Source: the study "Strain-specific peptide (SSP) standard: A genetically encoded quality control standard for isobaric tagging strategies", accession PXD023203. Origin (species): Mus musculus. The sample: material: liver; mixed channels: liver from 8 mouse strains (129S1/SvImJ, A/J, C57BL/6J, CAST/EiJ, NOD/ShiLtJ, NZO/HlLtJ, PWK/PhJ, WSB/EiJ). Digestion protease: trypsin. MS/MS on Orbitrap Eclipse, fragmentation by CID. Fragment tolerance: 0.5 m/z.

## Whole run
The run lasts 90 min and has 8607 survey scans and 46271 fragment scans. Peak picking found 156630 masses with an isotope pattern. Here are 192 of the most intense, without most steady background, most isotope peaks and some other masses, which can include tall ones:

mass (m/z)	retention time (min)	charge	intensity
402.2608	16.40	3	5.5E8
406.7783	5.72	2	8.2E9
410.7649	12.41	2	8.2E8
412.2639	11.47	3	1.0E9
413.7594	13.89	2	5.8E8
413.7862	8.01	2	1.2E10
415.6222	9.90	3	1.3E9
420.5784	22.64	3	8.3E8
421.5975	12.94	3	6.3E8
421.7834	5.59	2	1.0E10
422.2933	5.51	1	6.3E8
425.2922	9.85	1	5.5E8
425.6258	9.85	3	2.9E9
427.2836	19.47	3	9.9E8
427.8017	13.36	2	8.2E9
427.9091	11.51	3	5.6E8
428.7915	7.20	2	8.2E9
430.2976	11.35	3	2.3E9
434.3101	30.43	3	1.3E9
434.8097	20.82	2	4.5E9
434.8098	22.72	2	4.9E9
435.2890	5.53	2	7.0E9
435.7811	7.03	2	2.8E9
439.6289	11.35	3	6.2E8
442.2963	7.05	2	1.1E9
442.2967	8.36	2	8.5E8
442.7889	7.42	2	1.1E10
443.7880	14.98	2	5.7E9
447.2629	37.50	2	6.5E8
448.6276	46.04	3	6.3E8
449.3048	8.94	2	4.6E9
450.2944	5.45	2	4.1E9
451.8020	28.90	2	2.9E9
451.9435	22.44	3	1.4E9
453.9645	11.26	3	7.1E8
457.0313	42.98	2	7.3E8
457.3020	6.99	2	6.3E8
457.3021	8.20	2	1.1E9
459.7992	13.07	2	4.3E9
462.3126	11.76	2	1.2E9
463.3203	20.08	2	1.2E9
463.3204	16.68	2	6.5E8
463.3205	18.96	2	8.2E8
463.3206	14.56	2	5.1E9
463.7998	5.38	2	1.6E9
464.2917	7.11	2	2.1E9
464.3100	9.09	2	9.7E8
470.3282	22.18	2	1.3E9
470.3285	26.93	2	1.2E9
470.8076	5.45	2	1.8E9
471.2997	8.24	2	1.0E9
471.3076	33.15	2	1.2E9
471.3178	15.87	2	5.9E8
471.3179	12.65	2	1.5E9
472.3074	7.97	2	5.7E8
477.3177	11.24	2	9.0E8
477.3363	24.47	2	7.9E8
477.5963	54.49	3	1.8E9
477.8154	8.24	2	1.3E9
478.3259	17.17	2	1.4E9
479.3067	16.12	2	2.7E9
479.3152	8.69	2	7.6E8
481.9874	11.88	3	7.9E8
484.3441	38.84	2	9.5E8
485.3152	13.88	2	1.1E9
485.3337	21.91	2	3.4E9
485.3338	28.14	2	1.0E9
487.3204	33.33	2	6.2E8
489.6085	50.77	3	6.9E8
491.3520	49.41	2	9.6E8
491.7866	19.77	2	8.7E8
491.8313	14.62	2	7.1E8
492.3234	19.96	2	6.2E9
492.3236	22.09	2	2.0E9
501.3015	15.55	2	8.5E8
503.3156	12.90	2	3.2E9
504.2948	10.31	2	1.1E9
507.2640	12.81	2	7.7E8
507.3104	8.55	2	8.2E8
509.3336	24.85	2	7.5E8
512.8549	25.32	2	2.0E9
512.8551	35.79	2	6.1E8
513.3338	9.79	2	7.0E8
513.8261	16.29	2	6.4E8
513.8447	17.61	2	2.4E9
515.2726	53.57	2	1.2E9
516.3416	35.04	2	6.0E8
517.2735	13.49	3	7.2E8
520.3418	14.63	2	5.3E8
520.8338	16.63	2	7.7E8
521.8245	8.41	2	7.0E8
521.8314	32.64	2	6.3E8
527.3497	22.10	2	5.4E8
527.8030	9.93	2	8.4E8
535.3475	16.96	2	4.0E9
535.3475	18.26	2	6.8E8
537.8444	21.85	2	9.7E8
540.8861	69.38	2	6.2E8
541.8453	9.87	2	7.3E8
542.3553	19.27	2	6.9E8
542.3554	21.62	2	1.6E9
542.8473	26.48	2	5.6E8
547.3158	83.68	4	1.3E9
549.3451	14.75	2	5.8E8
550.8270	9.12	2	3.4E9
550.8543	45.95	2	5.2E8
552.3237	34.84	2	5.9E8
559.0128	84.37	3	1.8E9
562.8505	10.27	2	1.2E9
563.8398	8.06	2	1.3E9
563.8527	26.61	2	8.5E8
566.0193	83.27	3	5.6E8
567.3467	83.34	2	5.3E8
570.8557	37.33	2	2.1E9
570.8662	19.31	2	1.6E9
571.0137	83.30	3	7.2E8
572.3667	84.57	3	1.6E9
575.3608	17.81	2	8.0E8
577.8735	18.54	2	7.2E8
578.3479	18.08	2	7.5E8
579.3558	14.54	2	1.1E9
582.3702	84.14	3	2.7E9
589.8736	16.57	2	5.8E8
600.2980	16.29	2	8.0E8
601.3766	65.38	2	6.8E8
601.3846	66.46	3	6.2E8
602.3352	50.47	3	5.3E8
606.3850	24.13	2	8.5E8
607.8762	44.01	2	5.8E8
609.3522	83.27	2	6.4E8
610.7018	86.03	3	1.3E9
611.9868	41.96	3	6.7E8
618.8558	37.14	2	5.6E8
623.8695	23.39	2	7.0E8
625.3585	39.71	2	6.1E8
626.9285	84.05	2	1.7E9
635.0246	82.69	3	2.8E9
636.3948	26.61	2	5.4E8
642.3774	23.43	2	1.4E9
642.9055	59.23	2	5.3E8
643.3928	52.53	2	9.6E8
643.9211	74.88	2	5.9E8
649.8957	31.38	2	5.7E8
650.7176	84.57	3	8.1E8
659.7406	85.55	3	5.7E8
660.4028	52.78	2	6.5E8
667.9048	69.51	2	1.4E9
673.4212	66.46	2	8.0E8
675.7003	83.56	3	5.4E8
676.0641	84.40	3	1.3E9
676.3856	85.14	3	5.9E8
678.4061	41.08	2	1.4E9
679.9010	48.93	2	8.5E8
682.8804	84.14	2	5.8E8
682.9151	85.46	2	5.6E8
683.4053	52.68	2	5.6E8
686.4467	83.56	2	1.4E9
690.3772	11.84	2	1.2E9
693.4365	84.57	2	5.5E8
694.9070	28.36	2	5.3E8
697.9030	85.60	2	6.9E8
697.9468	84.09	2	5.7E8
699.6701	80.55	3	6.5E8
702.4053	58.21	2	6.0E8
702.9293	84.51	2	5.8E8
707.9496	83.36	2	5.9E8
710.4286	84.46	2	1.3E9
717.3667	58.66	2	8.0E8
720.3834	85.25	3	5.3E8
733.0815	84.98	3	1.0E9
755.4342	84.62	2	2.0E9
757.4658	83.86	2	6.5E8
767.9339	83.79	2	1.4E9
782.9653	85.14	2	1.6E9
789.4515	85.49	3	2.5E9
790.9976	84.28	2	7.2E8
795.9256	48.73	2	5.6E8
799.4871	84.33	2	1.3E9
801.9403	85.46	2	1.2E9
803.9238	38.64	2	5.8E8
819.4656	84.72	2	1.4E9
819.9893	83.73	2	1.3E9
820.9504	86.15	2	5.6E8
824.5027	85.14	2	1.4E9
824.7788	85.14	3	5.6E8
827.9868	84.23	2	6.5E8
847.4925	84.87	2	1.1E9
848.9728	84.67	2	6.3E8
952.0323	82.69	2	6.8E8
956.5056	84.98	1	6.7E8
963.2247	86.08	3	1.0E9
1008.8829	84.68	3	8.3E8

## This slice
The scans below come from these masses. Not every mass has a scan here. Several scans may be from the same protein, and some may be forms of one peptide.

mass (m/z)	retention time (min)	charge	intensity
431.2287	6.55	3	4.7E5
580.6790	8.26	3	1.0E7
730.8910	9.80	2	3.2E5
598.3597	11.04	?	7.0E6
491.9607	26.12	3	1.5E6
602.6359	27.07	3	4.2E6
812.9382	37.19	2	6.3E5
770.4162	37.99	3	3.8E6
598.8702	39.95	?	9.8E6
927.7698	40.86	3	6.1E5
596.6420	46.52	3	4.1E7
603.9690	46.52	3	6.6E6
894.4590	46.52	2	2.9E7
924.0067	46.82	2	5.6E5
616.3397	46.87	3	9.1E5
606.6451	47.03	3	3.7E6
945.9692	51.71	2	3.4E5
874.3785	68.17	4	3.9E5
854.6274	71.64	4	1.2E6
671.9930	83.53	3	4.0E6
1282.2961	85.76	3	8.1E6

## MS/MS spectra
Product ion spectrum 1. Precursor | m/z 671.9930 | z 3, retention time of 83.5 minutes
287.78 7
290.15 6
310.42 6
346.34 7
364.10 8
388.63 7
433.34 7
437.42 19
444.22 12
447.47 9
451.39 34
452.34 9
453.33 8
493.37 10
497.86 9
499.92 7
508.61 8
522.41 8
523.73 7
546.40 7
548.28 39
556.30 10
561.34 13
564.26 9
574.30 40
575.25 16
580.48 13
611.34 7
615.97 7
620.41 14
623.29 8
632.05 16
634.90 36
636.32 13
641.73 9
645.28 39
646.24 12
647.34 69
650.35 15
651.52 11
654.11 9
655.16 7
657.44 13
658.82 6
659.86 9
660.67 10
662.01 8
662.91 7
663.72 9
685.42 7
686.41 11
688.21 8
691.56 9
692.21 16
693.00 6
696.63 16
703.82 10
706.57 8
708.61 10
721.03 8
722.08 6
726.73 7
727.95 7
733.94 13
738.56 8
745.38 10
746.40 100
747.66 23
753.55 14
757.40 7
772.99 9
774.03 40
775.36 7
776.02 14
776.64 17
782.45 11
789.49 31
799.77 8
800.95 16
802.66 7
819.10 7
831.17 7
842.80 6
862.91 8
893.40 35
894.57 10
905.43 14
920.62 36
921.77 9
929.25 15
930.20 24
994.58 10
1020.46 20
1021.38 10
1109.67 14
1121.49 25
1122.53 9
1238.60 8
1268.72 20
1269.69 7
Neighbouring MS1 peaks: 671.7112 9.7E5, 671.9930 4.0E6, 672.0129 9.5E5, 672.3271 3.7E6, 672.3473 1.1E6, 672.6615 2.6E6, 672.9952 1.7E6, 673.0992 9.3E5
Fragment assignments: y4++ at 287.78, y2 at 290.15, b1 at 433.34, b7-H2O++ at 546.40, b2 at 548.28, y4-H2O at 556.30, y9++ at 561.34, y4 at 574.30, y4 isotope at 575.25, y10++ at 634.90, y5 at 645.28, y5 isotope at 646.24, b3 at 647.34, b9++ at 685.42, b10++ at 721.03, y12++ at 733.94, b4 at 746.40, b11++ at 789.49, b12++ at 862.91, b5 at 893.40, b5 isotope at 894.57, y7 at 905.43, b13++ at 920.62, b6 at 994.58, y8 at 1020.46, y8 isotope at 1021.38, b7 at 1109.67, y9 at 1121.49, y9 isotope at 1122.53, b8 at 1238.60
Candidate peptides: {"(tmtpro)-QDVVFTDEMAHFDR": 0.99}

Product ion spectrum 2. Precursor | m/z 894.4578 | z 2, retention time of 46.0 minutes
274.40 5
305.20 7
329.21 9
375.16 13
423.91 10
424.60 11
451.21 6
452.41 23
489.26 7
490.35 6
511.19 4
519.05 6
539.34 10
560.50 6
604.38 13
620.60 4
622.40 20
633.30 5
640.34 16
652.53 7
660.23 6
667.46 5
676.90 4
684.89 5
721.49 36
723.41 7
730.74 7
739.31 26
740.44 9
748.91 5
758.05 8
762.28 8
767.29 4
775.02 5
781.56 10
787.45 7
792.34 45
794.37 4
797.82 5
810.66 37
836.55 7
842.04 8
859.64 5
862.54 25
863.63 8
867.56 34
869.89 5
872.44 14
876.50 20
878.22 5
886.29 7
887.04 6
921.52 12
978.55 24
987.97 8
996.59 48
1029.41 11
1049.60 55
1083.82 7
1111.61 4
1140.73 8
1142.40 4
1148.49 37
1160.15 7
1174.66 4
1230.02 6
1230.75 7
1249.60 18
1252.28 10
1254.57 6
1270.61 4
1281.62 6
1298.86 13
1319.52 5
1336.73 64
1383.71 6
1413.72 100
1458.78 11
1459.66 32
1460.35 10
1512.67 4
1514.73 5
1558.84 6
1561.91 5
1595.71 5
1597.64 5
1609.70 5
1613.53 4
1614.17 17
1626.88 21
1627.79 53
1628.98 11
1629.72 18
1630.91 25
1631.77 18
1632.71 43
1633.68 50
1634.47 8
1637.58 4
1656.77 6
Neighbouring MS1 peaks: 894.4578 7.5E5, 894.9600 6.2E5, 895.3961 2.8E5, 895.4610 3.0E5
Fragment assignments: y2 at 274.40, y3 at 375.16, a1 at 424.60, b1 at 452.41, b2 at 539.34, b3-H2O at 622.40, b3 at 640.34, b4-H2O at 721.49, b4 at 739.31, b4 isotope at 740.44, y8 at 792.34, b5 at 810.66, b6 at 867.56, y9 at 921.52, y10 at 978.55, b7 at 996.59, y11 at 1049.60, b8 at 1083.82, b9 at 1140.73, y12 at 1148.49, y13 at 1249.60, b11 at 1298.86, y14 at 1336.73, b12 at 1413.72, b13 at 1514.73, b14-H2O at 1595.71
Candidate peptides: {"(tmtpro)-FSTVAGESGSADTVR": 0.99}

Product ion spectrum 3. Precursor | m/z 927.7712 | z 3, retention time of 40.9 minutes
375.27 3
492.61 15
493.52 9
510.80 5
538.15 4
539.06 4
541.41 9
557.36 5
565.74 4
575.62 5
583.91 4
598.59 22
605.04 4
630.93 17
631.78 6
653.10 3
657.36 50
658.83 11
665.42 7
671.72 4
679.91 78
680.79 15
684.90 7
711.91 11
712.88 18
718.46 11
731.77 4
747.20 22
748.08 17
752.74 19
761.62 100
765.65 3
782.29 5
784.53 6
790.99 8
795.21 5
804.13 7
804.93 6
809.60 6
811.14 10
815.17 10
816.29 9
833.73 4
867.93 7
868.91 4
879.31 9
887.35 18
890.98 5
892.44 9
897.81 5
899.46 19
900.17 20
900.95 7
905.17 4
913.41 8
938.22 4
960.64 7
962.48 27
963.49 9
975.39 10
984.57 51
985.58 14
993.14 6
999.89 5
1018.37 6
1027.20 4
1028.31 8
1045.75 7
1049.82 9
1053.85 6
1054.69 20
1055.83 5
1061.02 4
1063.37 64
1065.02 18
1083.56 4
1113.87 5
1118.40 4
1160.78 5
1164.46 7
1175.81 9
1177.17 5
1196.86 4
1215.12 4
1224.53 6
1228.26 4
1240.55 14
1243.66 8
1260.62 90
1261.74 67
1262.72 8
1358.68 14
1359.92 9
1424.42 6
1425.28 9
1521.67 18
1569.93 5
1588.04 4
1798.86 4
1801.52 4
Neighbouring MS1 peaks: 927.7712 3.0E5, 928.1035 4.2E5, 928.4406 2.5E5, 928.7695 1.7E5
Fragment assignments: b8++ at 541.41, b2 at 557.36, b9++ at 598.59, y11++ at 630.93, y5 at 657.36, b10++ at 679.91, b11++ at 761.62, y15++ at 899.46, b6 at 913.41, y8 at 962.48, b17++ at 1063.37, b20++ at 1240.55, y11 at 1260.62, y11 isotope at 1261.74, b10 at 1358.68, b11 at 1521.67
Candidate peptides: {"(tmtpro)-HDNQGGAPNYYPNSFSAPEQQR": 0.99}

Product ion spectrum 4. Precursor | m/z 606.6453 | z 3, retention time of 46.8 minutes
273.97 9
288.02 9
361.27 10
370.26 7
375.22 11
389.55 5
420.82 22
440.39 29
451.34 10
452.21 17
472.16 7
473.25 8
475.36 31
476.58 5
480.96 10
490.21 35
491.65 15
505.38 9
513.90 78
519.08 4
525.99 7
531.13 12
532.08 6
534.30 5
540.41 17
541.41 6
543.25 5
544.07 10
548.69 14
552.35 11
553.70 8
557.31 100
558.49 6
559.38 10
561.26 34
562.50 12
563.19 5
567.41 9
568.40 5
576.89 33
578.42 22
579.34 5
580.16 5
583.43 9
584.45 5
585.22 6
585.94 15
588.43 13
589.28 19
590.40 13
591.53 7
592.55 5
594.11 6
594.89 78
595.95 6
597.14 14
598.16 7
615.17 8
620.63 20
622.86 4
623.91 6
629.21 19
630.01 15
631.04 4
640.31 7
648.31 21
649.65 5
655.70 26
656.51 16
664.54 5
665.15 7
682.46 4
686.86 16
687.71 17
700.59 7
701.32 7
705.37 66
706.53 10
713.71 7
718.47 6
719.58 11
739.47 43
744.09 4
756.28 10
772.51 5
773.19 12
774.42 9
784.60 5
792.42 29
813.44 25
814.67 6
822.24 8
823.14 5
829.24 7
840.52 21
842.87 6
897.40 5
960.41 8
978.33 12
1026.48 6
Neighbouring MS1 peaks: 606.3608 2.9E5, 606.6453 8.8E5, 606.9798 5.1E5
Fragment assignments: y3 at 375.22, b1 or y9-H2O++ at 452.21, y4-NH3 at 473.25, y4 at 490.21, b7++ at 513.90, y11++ at 540.41, y5-H2O at 543.25, b8++ at 557.31, y5 at 561.26, b9-H2O++ at 576.89, b9++ at 585.94, b10++ at 629.21, y6 at 648.31, y7 at 705.37, y7 isotope at 706.53, b4 at 739.47, y8 at 792.42, b14-H2O++ at 813.44, b5 at 840.52, b6 at 897.40, b7 at 1026.48
Candidate peptides: {"(tmtpro)-FSTVTGESGSADTVR": 0.99}

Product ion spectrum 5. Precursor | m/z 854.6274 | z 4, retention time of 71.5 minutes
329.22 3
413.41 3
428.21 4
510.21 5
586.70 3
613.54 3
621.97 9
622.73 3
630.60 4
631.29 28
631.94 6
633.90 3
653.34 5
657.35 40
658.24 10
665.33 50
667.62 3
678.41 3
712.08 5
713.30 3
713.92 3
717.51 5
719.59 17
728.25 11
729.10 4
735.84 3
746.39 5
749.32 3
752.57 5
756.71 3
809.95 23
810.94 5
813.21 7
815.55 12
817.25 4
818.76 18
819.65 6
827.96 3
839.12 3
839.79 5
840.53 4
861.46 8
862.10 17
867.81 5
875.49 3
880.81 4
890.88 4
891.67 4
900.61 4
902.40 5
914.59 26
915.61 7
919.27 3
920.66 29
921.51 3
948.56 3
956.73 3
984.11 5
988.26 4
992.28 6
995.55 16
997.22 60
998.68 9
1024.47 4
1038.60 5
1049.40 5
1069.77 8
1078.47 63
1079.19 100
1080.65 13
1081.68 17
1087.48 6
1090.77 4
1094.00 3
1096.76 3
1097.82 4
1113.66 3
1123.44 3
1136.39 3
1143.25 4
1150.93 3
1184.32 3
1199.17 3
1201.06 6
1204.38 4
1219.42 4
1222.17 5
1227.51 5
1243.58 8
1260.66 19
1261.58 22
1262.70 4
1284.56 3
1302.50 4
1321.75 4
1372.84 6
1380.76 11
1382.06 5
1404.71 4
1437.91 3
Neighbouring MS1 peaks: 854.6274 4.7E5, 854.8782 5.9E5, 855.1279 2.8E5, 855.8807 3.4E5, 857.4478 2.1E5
Against scan 3, the neutral mass is about 634.19 Da heavier. Shared peaks include scan 3's y5, y11 and y11++. Moved by the same mass, divided by the ion's charge: scan 3's b10++ to 997.22 (b16++ here), b11++ to 1078.47 (b17++ here).
Fragment assignments: y11++ at 631.29, y5 at 657.35, y5 isotope at 658.24, y6 at 728.25, y6 isotope at 729.10, b13++ at 809.95, y7 at 815.55, b16++ at 997.22, y9 at 1049.40, b17++ at 1078.47, y11 at 1260.66
Candidate peptides: {"(tmtpro)-DGPMCMHDNQGGAPNYYPNSFSAPEQQR": 0.90}

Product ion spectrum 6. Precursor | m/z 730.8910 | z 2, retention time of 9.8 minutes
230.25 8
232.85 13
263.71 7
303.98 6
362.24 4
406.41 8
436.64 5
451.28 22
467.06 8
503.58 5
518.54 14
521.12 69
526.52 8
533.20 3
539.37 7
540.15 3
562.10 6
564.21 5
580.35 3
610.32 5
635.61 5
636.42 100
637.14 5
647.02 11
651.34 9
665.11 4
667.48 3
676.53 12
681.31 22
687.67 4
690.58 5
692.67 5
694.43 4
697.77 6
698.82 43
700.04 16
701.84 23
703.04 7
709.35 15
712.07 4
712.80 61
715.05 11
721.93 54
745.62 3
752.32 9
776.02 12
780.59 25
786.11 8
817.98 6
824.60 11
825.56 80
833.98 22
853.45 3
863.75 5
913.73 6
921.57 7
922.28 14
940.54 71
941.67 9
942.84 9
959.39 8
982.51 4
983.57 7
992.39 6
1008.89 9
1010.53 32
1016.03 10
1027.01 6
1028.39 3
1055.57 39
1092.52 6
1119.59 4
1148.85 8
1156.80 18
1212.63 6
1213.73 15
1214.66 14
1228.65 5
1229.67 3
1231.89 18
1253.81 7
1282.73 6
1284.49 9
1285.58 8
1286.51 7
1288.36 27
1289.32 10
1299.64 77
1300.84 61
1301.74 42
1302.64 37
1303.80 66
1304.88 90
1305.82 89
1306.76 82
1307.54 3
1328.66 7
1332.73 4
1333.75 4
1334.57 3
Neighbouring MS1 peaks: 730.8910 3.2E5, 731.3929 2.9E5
Fragment assignments: b1 at 406.41, y1 at 451.28, b2 at 521.12, y2 at 580.35, b3 at 636.42, y3 at 681.31, precursor-H2O++ at 721.93, b5 at 780.59, y5 at 825.56, a6 at 853.45, y6 at 940.54, y6 isotope at 941.67, a7 at 982.51, b7-H2O at 992.39, b7 at 1010.53, y7 at 1055.57
Candidate peptides: {"(tmtpro)-TDDGSTEK(tmtpro)": 0.98}

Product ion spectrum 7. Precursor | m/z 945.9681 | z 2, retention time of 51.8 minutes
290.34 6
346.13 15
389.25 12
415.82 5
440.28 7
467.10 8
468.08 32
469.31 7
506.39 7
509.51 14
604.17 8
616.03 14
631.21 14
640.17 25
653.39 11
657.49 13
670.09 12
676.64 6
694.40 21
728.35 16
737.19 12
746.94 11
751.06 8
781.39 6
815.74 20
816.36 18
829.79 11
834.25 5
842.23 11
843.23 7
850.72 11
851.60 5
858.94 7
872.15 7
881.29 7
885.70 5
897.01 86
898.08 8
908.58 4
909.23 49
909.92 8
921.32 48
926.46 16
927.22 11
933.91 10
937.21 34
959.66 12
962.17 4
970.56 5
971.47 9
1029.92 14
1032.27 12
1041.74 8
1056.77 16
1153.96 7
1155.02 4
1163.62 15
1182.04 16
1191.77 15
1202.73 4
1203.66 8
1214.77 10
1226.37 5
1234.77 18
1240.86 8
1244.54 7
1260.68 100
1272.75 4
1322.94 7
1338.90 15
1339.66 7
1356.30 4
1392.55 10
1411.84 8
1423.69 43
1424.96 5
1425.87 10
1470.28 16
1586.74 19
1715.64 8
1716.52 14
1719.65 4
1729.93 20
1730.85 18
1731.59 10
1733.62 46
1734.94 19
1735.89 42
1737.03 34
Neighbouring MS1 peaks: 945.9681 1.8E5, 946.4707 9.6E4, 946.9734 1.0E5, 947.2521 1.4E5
Relative to scan 3, this peptide measures about 890.37 Da lighter. Shared peaks include that scan's y5 and y11. Shifted by that mass: that scan's b10 to 468.08 (b1 here).
Fragment assignments: a1 at 440.28, b1 at 468.08, b2 or y11++ at 631.21, y5 at 657.49, b3 or y6 at 728.35, precursor-H2O++ at 937.21, y10 or b7 at 1163.62, b8 at 1234.77, y11 at 1260.68, y12 at 1423.69
Candidate peptides: {"(tmtpro)-YYPNSFSAPEQQR": 0.99}

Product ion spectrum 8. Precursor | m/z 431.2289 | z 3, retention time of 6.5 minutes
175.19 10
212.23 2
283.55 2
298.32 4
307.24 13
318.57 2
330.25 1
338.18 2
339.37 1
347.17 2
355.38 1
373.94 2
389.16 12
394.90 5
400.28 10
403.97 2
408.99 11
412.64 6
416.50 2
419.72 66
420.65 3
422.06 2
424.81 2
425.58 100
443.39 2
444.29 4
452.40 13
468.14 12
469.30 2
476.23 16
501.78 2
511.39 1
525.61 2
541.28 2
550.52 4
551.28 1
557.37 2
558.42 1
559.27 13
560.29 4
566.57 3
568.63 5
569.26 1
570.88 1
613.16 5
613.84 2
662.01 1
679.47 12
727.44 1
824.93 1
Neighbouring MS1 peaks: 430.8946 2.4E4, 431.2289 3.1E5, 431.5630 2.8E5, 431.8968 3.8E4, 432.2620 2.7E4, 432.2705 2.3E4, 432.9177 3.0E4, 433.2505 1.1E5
Fragment assignments: y1 at 175.19, y5-H2O++ at 298.32, y5++ at 307.24, y3 at 389.16, b4++ at 408.99, y7++ at 412.64, precursor-H2O+++ at 425.58, b5-H2O++ at 443.39, b5++ at 452.40, b1 at 468.14, b1 isotope at 469.30, y4 at 476.23, b7++ at 559.27, y5 at 613.16, b3 at 679.47
Candidate peptides: {"(tmtpro)-YPNHSVDR": 0.99}

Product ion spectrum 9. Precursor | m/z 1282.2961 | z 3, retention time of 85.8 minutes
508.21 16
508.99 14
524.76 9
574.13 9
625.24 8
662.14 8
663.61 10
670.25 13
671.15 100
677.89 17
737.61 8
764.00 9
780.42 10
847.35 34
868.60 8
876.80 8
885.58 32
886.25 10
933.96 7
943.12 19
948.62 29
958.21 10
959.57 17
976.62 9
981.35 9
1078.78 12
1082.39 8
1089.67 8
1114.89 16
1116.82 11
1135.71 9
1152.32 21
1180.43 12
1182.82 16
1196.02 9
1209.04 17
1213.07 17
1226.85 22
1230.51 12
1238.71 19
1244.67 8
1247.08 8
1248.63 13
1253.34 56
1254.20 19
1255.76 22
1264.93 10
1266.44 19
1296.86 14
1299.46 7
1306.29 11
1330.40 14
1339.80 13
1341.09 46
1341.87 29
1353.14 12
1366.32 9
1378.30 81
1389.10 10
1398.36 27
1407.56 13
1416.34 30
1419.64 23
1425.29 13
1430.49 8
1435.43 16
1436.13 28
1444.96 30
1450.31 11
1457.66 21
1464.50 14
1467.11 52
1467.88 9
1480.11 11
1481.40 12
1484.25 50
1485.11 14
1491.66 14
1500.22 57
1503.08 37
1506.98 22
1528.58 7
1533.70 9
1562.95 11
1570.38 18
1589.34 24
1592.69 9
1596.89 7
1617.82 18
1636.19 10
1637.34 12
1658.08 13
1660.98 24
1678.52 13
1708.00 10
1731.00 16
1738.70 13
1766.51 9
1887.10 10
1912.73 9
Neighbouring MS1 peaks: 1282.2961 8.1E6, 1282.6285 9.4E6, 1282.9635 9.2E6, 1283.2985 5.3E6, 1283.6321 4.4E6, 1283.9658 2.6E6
Fragment assignments: y10++ at 671.15, y5 at 847.35, y14++ at 885.58, y15-H2O++ at 933.96, y15++ at 943.12, y6-NH3 at 959.57, y6 at 976.62, b14++ at 981.35, y7 at 1089.67, b19++ at 1253.34, b21-H2O++ or y10 at 1341.09, b22++ at 1378.30, b23++ at 1435.43
Candidate peptides: {"(tmtpro)-NPVNYFAEVEQM(ox)AFDPSNMPPGIEPSPDK(tmtpro)": 0.80, "(tmtpro)-NPVNYFAEVEQMAFDPSNM(ox)PPGIEPSPDK(tmtpro)": 0.10}
Same sequence; the site is what is uncertain.

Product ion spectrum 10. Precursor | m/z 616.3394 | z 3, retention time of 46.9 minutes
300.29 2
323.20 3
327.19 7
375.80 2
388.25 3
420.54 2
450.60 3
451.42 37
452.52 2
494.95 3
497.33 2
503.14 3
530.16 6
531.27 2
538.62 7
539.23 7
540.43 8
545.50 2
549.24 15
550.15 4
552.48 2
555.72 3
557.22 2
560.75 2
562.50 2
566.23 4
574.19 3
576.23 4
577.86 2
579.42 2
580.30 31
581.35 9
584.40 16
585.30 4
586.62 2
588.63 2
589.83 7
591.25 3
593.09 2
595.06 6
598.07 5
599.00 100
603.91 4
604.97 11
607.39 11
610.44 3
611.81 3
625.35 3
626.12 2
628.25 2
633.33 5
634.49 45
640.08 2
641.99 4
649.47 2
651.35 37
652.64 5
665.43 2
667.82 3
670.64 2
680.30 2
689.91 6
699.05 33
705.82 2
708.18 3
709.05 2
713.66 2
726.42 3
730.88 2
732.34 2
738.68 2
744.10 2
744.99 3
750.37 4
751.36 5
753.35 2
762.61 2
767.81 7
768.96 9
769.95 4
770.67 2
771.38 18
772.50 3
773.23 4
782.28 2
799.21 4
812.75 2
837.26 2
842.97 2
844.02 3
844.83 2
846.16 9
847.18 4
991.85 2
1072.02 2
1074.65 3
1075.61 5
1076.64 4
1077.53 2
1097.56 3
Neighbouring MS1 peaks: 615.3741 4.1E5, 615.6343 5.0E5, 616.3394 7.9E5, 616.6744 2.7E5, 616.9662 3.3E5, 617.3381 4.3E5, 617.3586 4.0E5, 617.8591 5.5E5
Fragment assignments: y1 at 451.42, y1 isotope at 452.52, b7-H2O++ at 540.43, b7++ at 549.24, y2 at 580.30, y2 isotope at 581.35, b8++ at 599.00, b9++ at 634.49, y3 at 651.35, b10++ at 699.05, y4 at 750.37, b4 at 771.38, b4 isotope at 772.50, b7 at 1097.56
Candidate peptides: {"(tmtpro)-DSYTPTQVAEK(tmtpro)": 0.99}

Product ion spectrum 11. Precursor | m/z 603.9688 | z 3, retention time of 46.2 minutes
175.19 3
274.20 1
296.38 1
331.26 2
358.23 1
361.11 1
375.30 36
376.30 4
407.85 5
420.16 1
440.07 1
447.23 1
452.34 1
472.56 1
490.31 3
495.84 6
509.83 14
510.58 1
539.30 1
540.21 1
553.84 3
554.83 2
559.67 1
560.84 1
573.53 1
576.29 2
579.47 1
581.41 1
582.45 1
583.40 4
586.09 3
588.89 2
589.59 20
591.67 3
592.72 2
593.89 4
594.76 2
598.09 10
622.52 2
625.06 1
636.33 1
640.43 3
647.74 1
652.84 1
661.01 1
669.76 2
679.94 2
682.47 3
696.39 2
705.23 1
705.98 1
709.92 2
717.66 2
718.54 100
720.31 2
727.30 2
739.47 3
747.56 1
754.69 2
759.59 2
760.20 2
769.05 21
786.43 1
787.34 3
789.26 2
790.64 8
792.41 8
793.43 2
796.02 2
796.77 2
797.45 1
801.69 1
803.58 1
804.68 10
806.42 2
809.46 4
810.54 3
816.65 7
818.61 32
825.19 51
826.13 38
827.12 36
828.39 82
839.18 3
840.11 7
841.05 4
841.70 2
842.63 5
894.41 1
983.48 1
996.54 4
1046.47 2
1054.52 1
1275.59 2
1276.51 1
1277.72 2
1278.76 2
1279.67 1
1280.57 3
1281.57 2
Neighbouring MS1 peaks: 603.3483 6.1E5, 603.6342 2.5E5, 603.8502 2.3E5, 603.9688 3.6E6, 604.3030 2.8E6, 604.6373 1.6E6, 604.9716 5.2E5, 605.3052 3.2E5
Fragment assignments: none made
Candidate peptides: no reliable match

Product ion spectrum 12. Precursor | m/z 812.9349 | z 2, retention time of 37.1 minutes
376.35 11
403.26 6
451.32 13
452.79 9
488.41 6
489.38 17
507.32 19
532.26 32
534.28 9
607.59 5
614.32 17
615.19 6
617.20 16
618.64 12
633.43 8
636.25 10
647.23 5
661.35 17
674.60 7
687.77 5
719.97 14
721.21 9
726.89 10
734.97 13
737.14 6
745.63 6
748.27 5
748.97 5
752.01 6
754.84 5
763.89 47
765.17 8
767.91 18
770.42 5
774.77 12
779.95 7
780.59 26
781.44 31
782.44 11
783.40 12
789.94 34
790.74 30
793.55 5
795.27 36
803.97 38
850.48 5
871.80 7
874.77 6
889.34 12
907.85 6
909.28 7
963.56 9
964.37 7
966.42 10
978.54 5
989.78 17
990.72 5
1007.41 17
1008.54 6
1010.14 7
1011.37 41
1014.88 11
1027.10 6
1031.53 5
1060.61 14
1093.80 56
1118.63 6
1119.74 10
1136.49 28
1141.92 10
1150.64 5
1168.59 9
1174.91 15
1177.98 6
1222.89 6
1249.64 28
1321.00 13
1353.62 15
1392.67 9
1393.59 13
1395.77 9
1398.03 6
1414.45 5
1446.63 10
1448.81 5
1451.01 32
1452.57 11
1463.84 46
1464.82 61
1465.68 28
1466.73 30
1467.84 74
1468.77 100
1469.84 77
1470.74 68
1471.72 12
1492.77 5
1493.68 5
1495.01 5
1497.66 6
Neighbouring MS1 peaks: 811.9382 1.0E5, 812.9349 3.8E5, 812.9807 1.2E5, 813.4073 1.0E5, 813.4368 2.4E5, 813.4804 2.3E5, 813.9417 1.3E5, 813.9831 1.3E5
Fragment assignments: b1 at 376.35, b2 at 489.38, b3 at 617.20, precursor-H2O++ at 803.97, y8-H2O at 889.34, y10-H2O at 1118.63, y10 at 1136.49, b8-H2O at 1150.64, b8 at 1168.59, y11 at 1249.64, b10 at 1353.62, b11 at 1451.01
Candidate peptides: {"(tmtpro)-ALQTT(fo)YGTNAPR": 0.30, "(tmtpro)-ALQT(fo)TYGTNAPR": 0.05, "none of these": 0.65}
Same sequence; the site is what is uncertain.

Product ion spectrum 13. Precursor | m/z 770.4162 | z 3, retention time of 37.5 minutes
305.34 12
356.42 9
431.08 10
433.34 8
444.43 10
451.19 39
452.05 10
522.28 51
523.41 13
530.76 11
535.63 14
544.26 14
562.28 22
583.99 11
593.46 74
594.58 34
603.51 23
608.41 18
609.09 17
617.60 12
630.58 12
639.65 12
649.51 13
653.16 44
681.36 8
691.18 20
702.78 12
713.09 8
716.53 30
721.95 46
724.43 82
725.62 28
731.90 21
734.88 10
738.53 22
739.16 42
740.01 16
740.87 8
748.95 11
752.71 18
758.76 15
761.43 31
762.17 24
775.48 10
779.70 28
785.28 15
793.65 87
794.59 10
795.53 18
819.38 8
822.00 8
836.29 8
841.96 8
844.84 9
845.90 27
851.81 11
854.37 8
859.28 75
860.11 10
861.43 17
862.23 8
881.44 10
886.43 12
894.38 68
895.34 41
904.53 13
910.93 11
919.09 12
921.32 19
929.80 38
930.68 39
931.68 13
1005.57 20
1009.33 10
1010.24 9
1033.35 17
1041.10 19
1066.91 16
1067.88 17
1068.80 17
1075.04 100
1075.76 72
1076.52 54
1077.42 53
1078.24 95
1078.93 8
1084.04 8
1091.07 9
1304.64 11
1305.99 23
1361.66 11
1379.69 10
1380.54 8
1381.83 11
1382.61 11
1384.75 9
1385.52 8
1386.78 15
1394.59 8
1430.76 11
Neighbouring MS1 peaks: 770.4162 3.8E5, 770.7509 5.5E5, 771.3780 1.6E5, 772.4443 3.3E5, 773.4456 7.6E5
Fragment assignments: y1-H2O at 433.34, y1 at 451.19, y1 isotope at 452.05, y2 at 522.28, y2 isotope at 523.41, y3 at 593.46, y3 isotope at 594.58, b8++ at 617.60, y10++ or b9++ at 653.16, b10++ at 681.36, y4 at 724.43, y4 isotope at 725.62, y11++ at 734.88, y12++ at 785.28, b12++ at 793.65, y13++ at 854.37, b13++ at 859.28, y5 at 861.43, b14++ at 894.38, b15++ at 929.80, y7 at 1005.57, b9 at 1304.64, b10 at 1361.66
Candidate peptides: {"(tmtpro)-NAIHTYTQAGSHMAAK(tmtpro)": 0.99}

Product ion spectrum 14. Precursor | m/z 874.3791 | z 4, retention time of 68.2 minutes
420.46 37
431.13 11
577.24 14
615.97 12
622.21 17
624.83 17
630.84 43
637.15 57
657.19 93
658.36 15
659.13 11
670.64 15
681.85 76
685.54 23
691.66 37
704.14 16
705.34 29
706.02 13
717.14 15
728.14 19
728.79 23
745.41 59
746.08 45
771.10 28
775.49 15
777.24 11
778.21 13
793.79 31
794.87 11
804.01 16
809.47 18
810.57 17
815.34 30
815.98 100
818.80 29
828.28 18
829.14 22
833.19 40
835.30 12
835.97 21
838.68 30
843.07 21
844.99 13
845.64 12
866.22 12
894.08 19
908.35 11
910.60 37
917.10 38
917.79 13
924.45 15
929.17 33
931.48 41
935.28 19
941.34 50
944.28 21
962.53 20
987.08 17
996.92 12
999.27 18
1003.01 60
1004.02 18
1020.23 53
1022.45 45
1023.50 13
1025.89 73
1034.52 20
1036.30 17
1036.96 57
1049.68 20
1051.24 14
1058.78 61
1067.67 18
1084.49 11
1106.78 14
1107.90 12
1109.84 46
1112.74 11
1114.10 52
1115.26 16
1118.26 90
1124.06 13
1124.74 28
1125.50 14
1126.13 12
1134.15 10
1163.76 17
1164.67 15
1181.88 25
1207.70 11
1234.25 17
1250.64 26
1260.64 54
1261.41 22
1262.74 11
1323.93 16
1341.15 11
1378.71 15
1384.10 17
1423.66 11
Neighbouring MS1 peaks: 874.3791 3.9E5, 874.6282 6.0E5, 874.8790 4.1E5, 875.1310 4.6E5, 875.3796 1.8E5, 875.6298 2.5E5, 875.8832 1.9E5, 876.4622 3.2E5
Fragment assignments: none made
Candidate peptides: no confident match

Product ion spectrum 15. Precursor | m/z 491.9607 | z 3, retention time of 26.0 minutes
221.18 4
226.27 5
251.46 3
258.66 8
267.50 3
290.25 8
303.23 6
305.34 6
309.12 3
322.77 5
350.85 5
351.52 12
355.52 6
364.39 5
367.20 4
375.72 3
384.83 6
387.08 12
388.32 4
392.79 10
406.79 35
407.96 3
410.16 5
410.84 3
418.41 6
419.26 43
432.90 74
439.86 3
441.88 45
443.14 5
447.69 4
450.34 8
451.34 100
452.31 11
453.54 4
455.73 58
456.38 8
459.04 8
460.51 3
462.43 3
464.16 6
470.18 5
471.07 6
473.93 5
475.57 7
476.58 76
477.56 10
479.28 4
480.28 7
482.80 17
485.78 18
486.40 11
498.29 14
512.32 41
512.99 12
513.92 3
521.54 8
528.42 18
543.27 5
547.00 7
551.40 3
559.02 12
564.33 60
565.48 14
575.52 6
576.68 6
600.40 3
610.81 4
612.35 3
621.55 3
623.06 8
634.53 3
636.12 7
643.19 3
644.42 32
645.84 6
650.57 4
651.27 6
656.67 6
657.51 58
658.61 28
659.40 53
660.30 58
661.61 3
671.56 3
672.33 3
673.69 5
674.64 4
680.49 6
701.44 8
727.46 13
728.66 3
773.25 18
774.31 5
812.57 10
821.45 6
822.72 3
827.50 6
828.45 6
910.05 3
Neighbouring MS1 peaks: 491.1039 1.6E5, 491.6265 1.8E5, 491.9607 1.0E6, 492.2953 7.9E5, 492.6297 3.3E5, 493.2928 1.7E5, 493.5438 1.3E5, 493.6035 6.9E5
Fragment assignments: y3++ at 351.52, b4++ at 387.08, b1 at 419.26, y1 at 451.34, y1 isotope at 452.31, b5++ at 455.73, b2-H2O at 498.29, b6++ at 512.32, y6++ at 528.42, y2 at 564.33, y2 isotope at 565.48, b3 at 644.42, y3 at 701.44
Candidate peptides: {"(tmtpro)-NPQT(fo)HLK(tmtpro)": 0.90}

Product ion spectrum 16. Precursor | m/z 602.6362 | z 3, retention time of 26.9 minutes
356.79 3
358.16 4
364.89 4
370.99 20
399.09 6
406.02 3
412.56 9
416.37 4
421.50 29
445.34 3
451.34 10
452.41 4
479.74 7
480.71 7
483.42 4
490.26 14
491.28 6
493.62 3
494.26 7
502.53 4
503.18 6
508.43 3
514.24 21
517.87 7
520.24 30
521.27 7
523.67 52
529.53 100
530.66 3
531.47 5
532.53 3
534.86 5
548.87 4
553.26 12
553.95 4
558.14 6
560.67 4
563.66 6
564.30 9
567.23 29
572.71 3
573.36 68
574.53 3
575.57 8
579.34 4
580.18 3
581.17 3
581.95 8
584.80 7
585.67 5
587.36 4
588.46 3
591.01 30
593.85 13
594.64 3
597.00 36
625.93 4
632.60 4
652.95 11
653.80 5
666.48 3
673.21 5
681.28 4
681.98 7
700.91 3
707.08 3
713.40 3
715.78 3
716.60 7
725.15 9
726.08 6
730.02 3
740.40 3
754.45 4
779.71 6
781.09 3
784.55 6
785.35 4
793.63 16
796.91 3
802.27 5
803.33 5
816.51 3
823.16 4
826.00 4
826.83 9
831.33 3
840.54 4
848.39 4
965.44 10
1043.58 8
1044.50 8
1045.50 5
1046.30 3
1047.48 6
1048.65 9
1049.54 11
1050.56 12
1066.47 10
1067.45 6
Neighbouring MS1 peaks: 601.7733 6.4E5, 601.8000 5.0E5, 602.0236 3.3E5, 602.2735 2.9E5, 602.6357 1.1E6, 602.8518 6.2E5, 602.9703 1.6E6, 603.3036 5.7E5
Fragment assignments: y3 at 358.16, b4++ at 370.99, b5++ at 421.50, b2 at 490.26, b2 isotope at 491.28, b12+++ at 529.53, b7++ at 553.26, y6 at 573.36, y6 isotope at 574.53, precursor-H2O+++ at 597.00, b9++ at 652.95, b11++ at 725.15, b4 at 740.40, b12++ at 793.63, y8 at 802.27, y9 at 965.44, y10-NH3 at 1049.54, y10 at 1066.47, y10 isotope at 1067.45
Candidate peptides: {"(tmtpro)-NAIHTYTQAGSHMA": 0.99}

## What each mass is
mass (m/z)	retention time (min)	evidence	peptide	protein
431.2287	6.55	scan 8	(tmtpro)-YPNHSVDR	Safb
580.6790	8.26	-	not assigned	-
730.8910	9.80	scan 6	(tmtpro)-TDDGSTEK(tmtpro)	Safb
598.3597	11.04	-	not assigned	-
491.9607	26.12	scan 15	(tmtpro)-NPQT(fo)HLK(tmtpro)	Cat
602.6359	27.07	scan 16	(tmtpro)-NAIHTYTQAGSHMA	Cat
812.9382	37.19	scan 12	(tmtpro)-ALQTT(fo)YGTNAPR (only a guess)	Akr7a2, if the peptide is right
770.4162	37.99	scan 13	(tmtpro)-NAIHTYTQAGSHMAAK(tmtpro)	Cat
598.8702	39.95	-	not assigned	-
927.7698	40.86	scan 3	(tmtpro)-HDNQGGAPNYYPNSFSAPEQQR	Cat
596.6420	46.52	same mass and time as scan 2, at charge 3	(tmtpro)-FSTVAGESGSADTVR	a variant or close relative of Cat
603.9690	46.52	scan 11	not assigned	-
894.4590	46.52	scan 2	(tmtpro)-FSTVAGESGSADTVR	a variant or close relative of Cat
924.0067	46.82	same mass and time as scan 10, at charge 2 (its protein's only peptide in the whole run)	(tmtpro)-DSYTPTQVAEK(tmtpro)	Nadsyn1 (rests on one peptide)
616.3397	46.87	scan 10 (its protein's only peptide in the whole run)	(tmtpro)-DSYTPTQVAEK(tmtpro)	Nadsyn1 (rests on one peptide)
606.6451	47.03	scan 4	(tmtpro)-FSTVTGESGSADTVR	Cat
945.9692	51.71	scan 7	(tmtpro)-YYPNSFSAPEQQR	Cat
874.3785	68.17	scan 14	not assigned	-
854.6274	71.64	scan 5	(tmtpro)-DGPMCMHDNQGGAPNYYPNSFSAPEQQR	Cat
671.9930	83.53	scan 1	(tmtpro)-QDVVFTDEMAHFDR	Cat
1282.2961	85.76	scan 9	(tmtpro)-NPVNYFAEVEQM(ox)AFDPSNMPPGIEPSPDK(tmtpro) (site uncertain)	Cat

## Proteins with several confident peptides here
- Scans 1, 2, 3, 4, 5, 7, 9, 13, 15 and 16: 10 peptides of Catalase (Cat, P24270) or of its close relatives.
- Scans 6 and 8: 2 peptides of Scaffold attachment factor B1 (Safb, D3YXK2). These scans cover residues 550-557 and 779-786 of its 937 residues.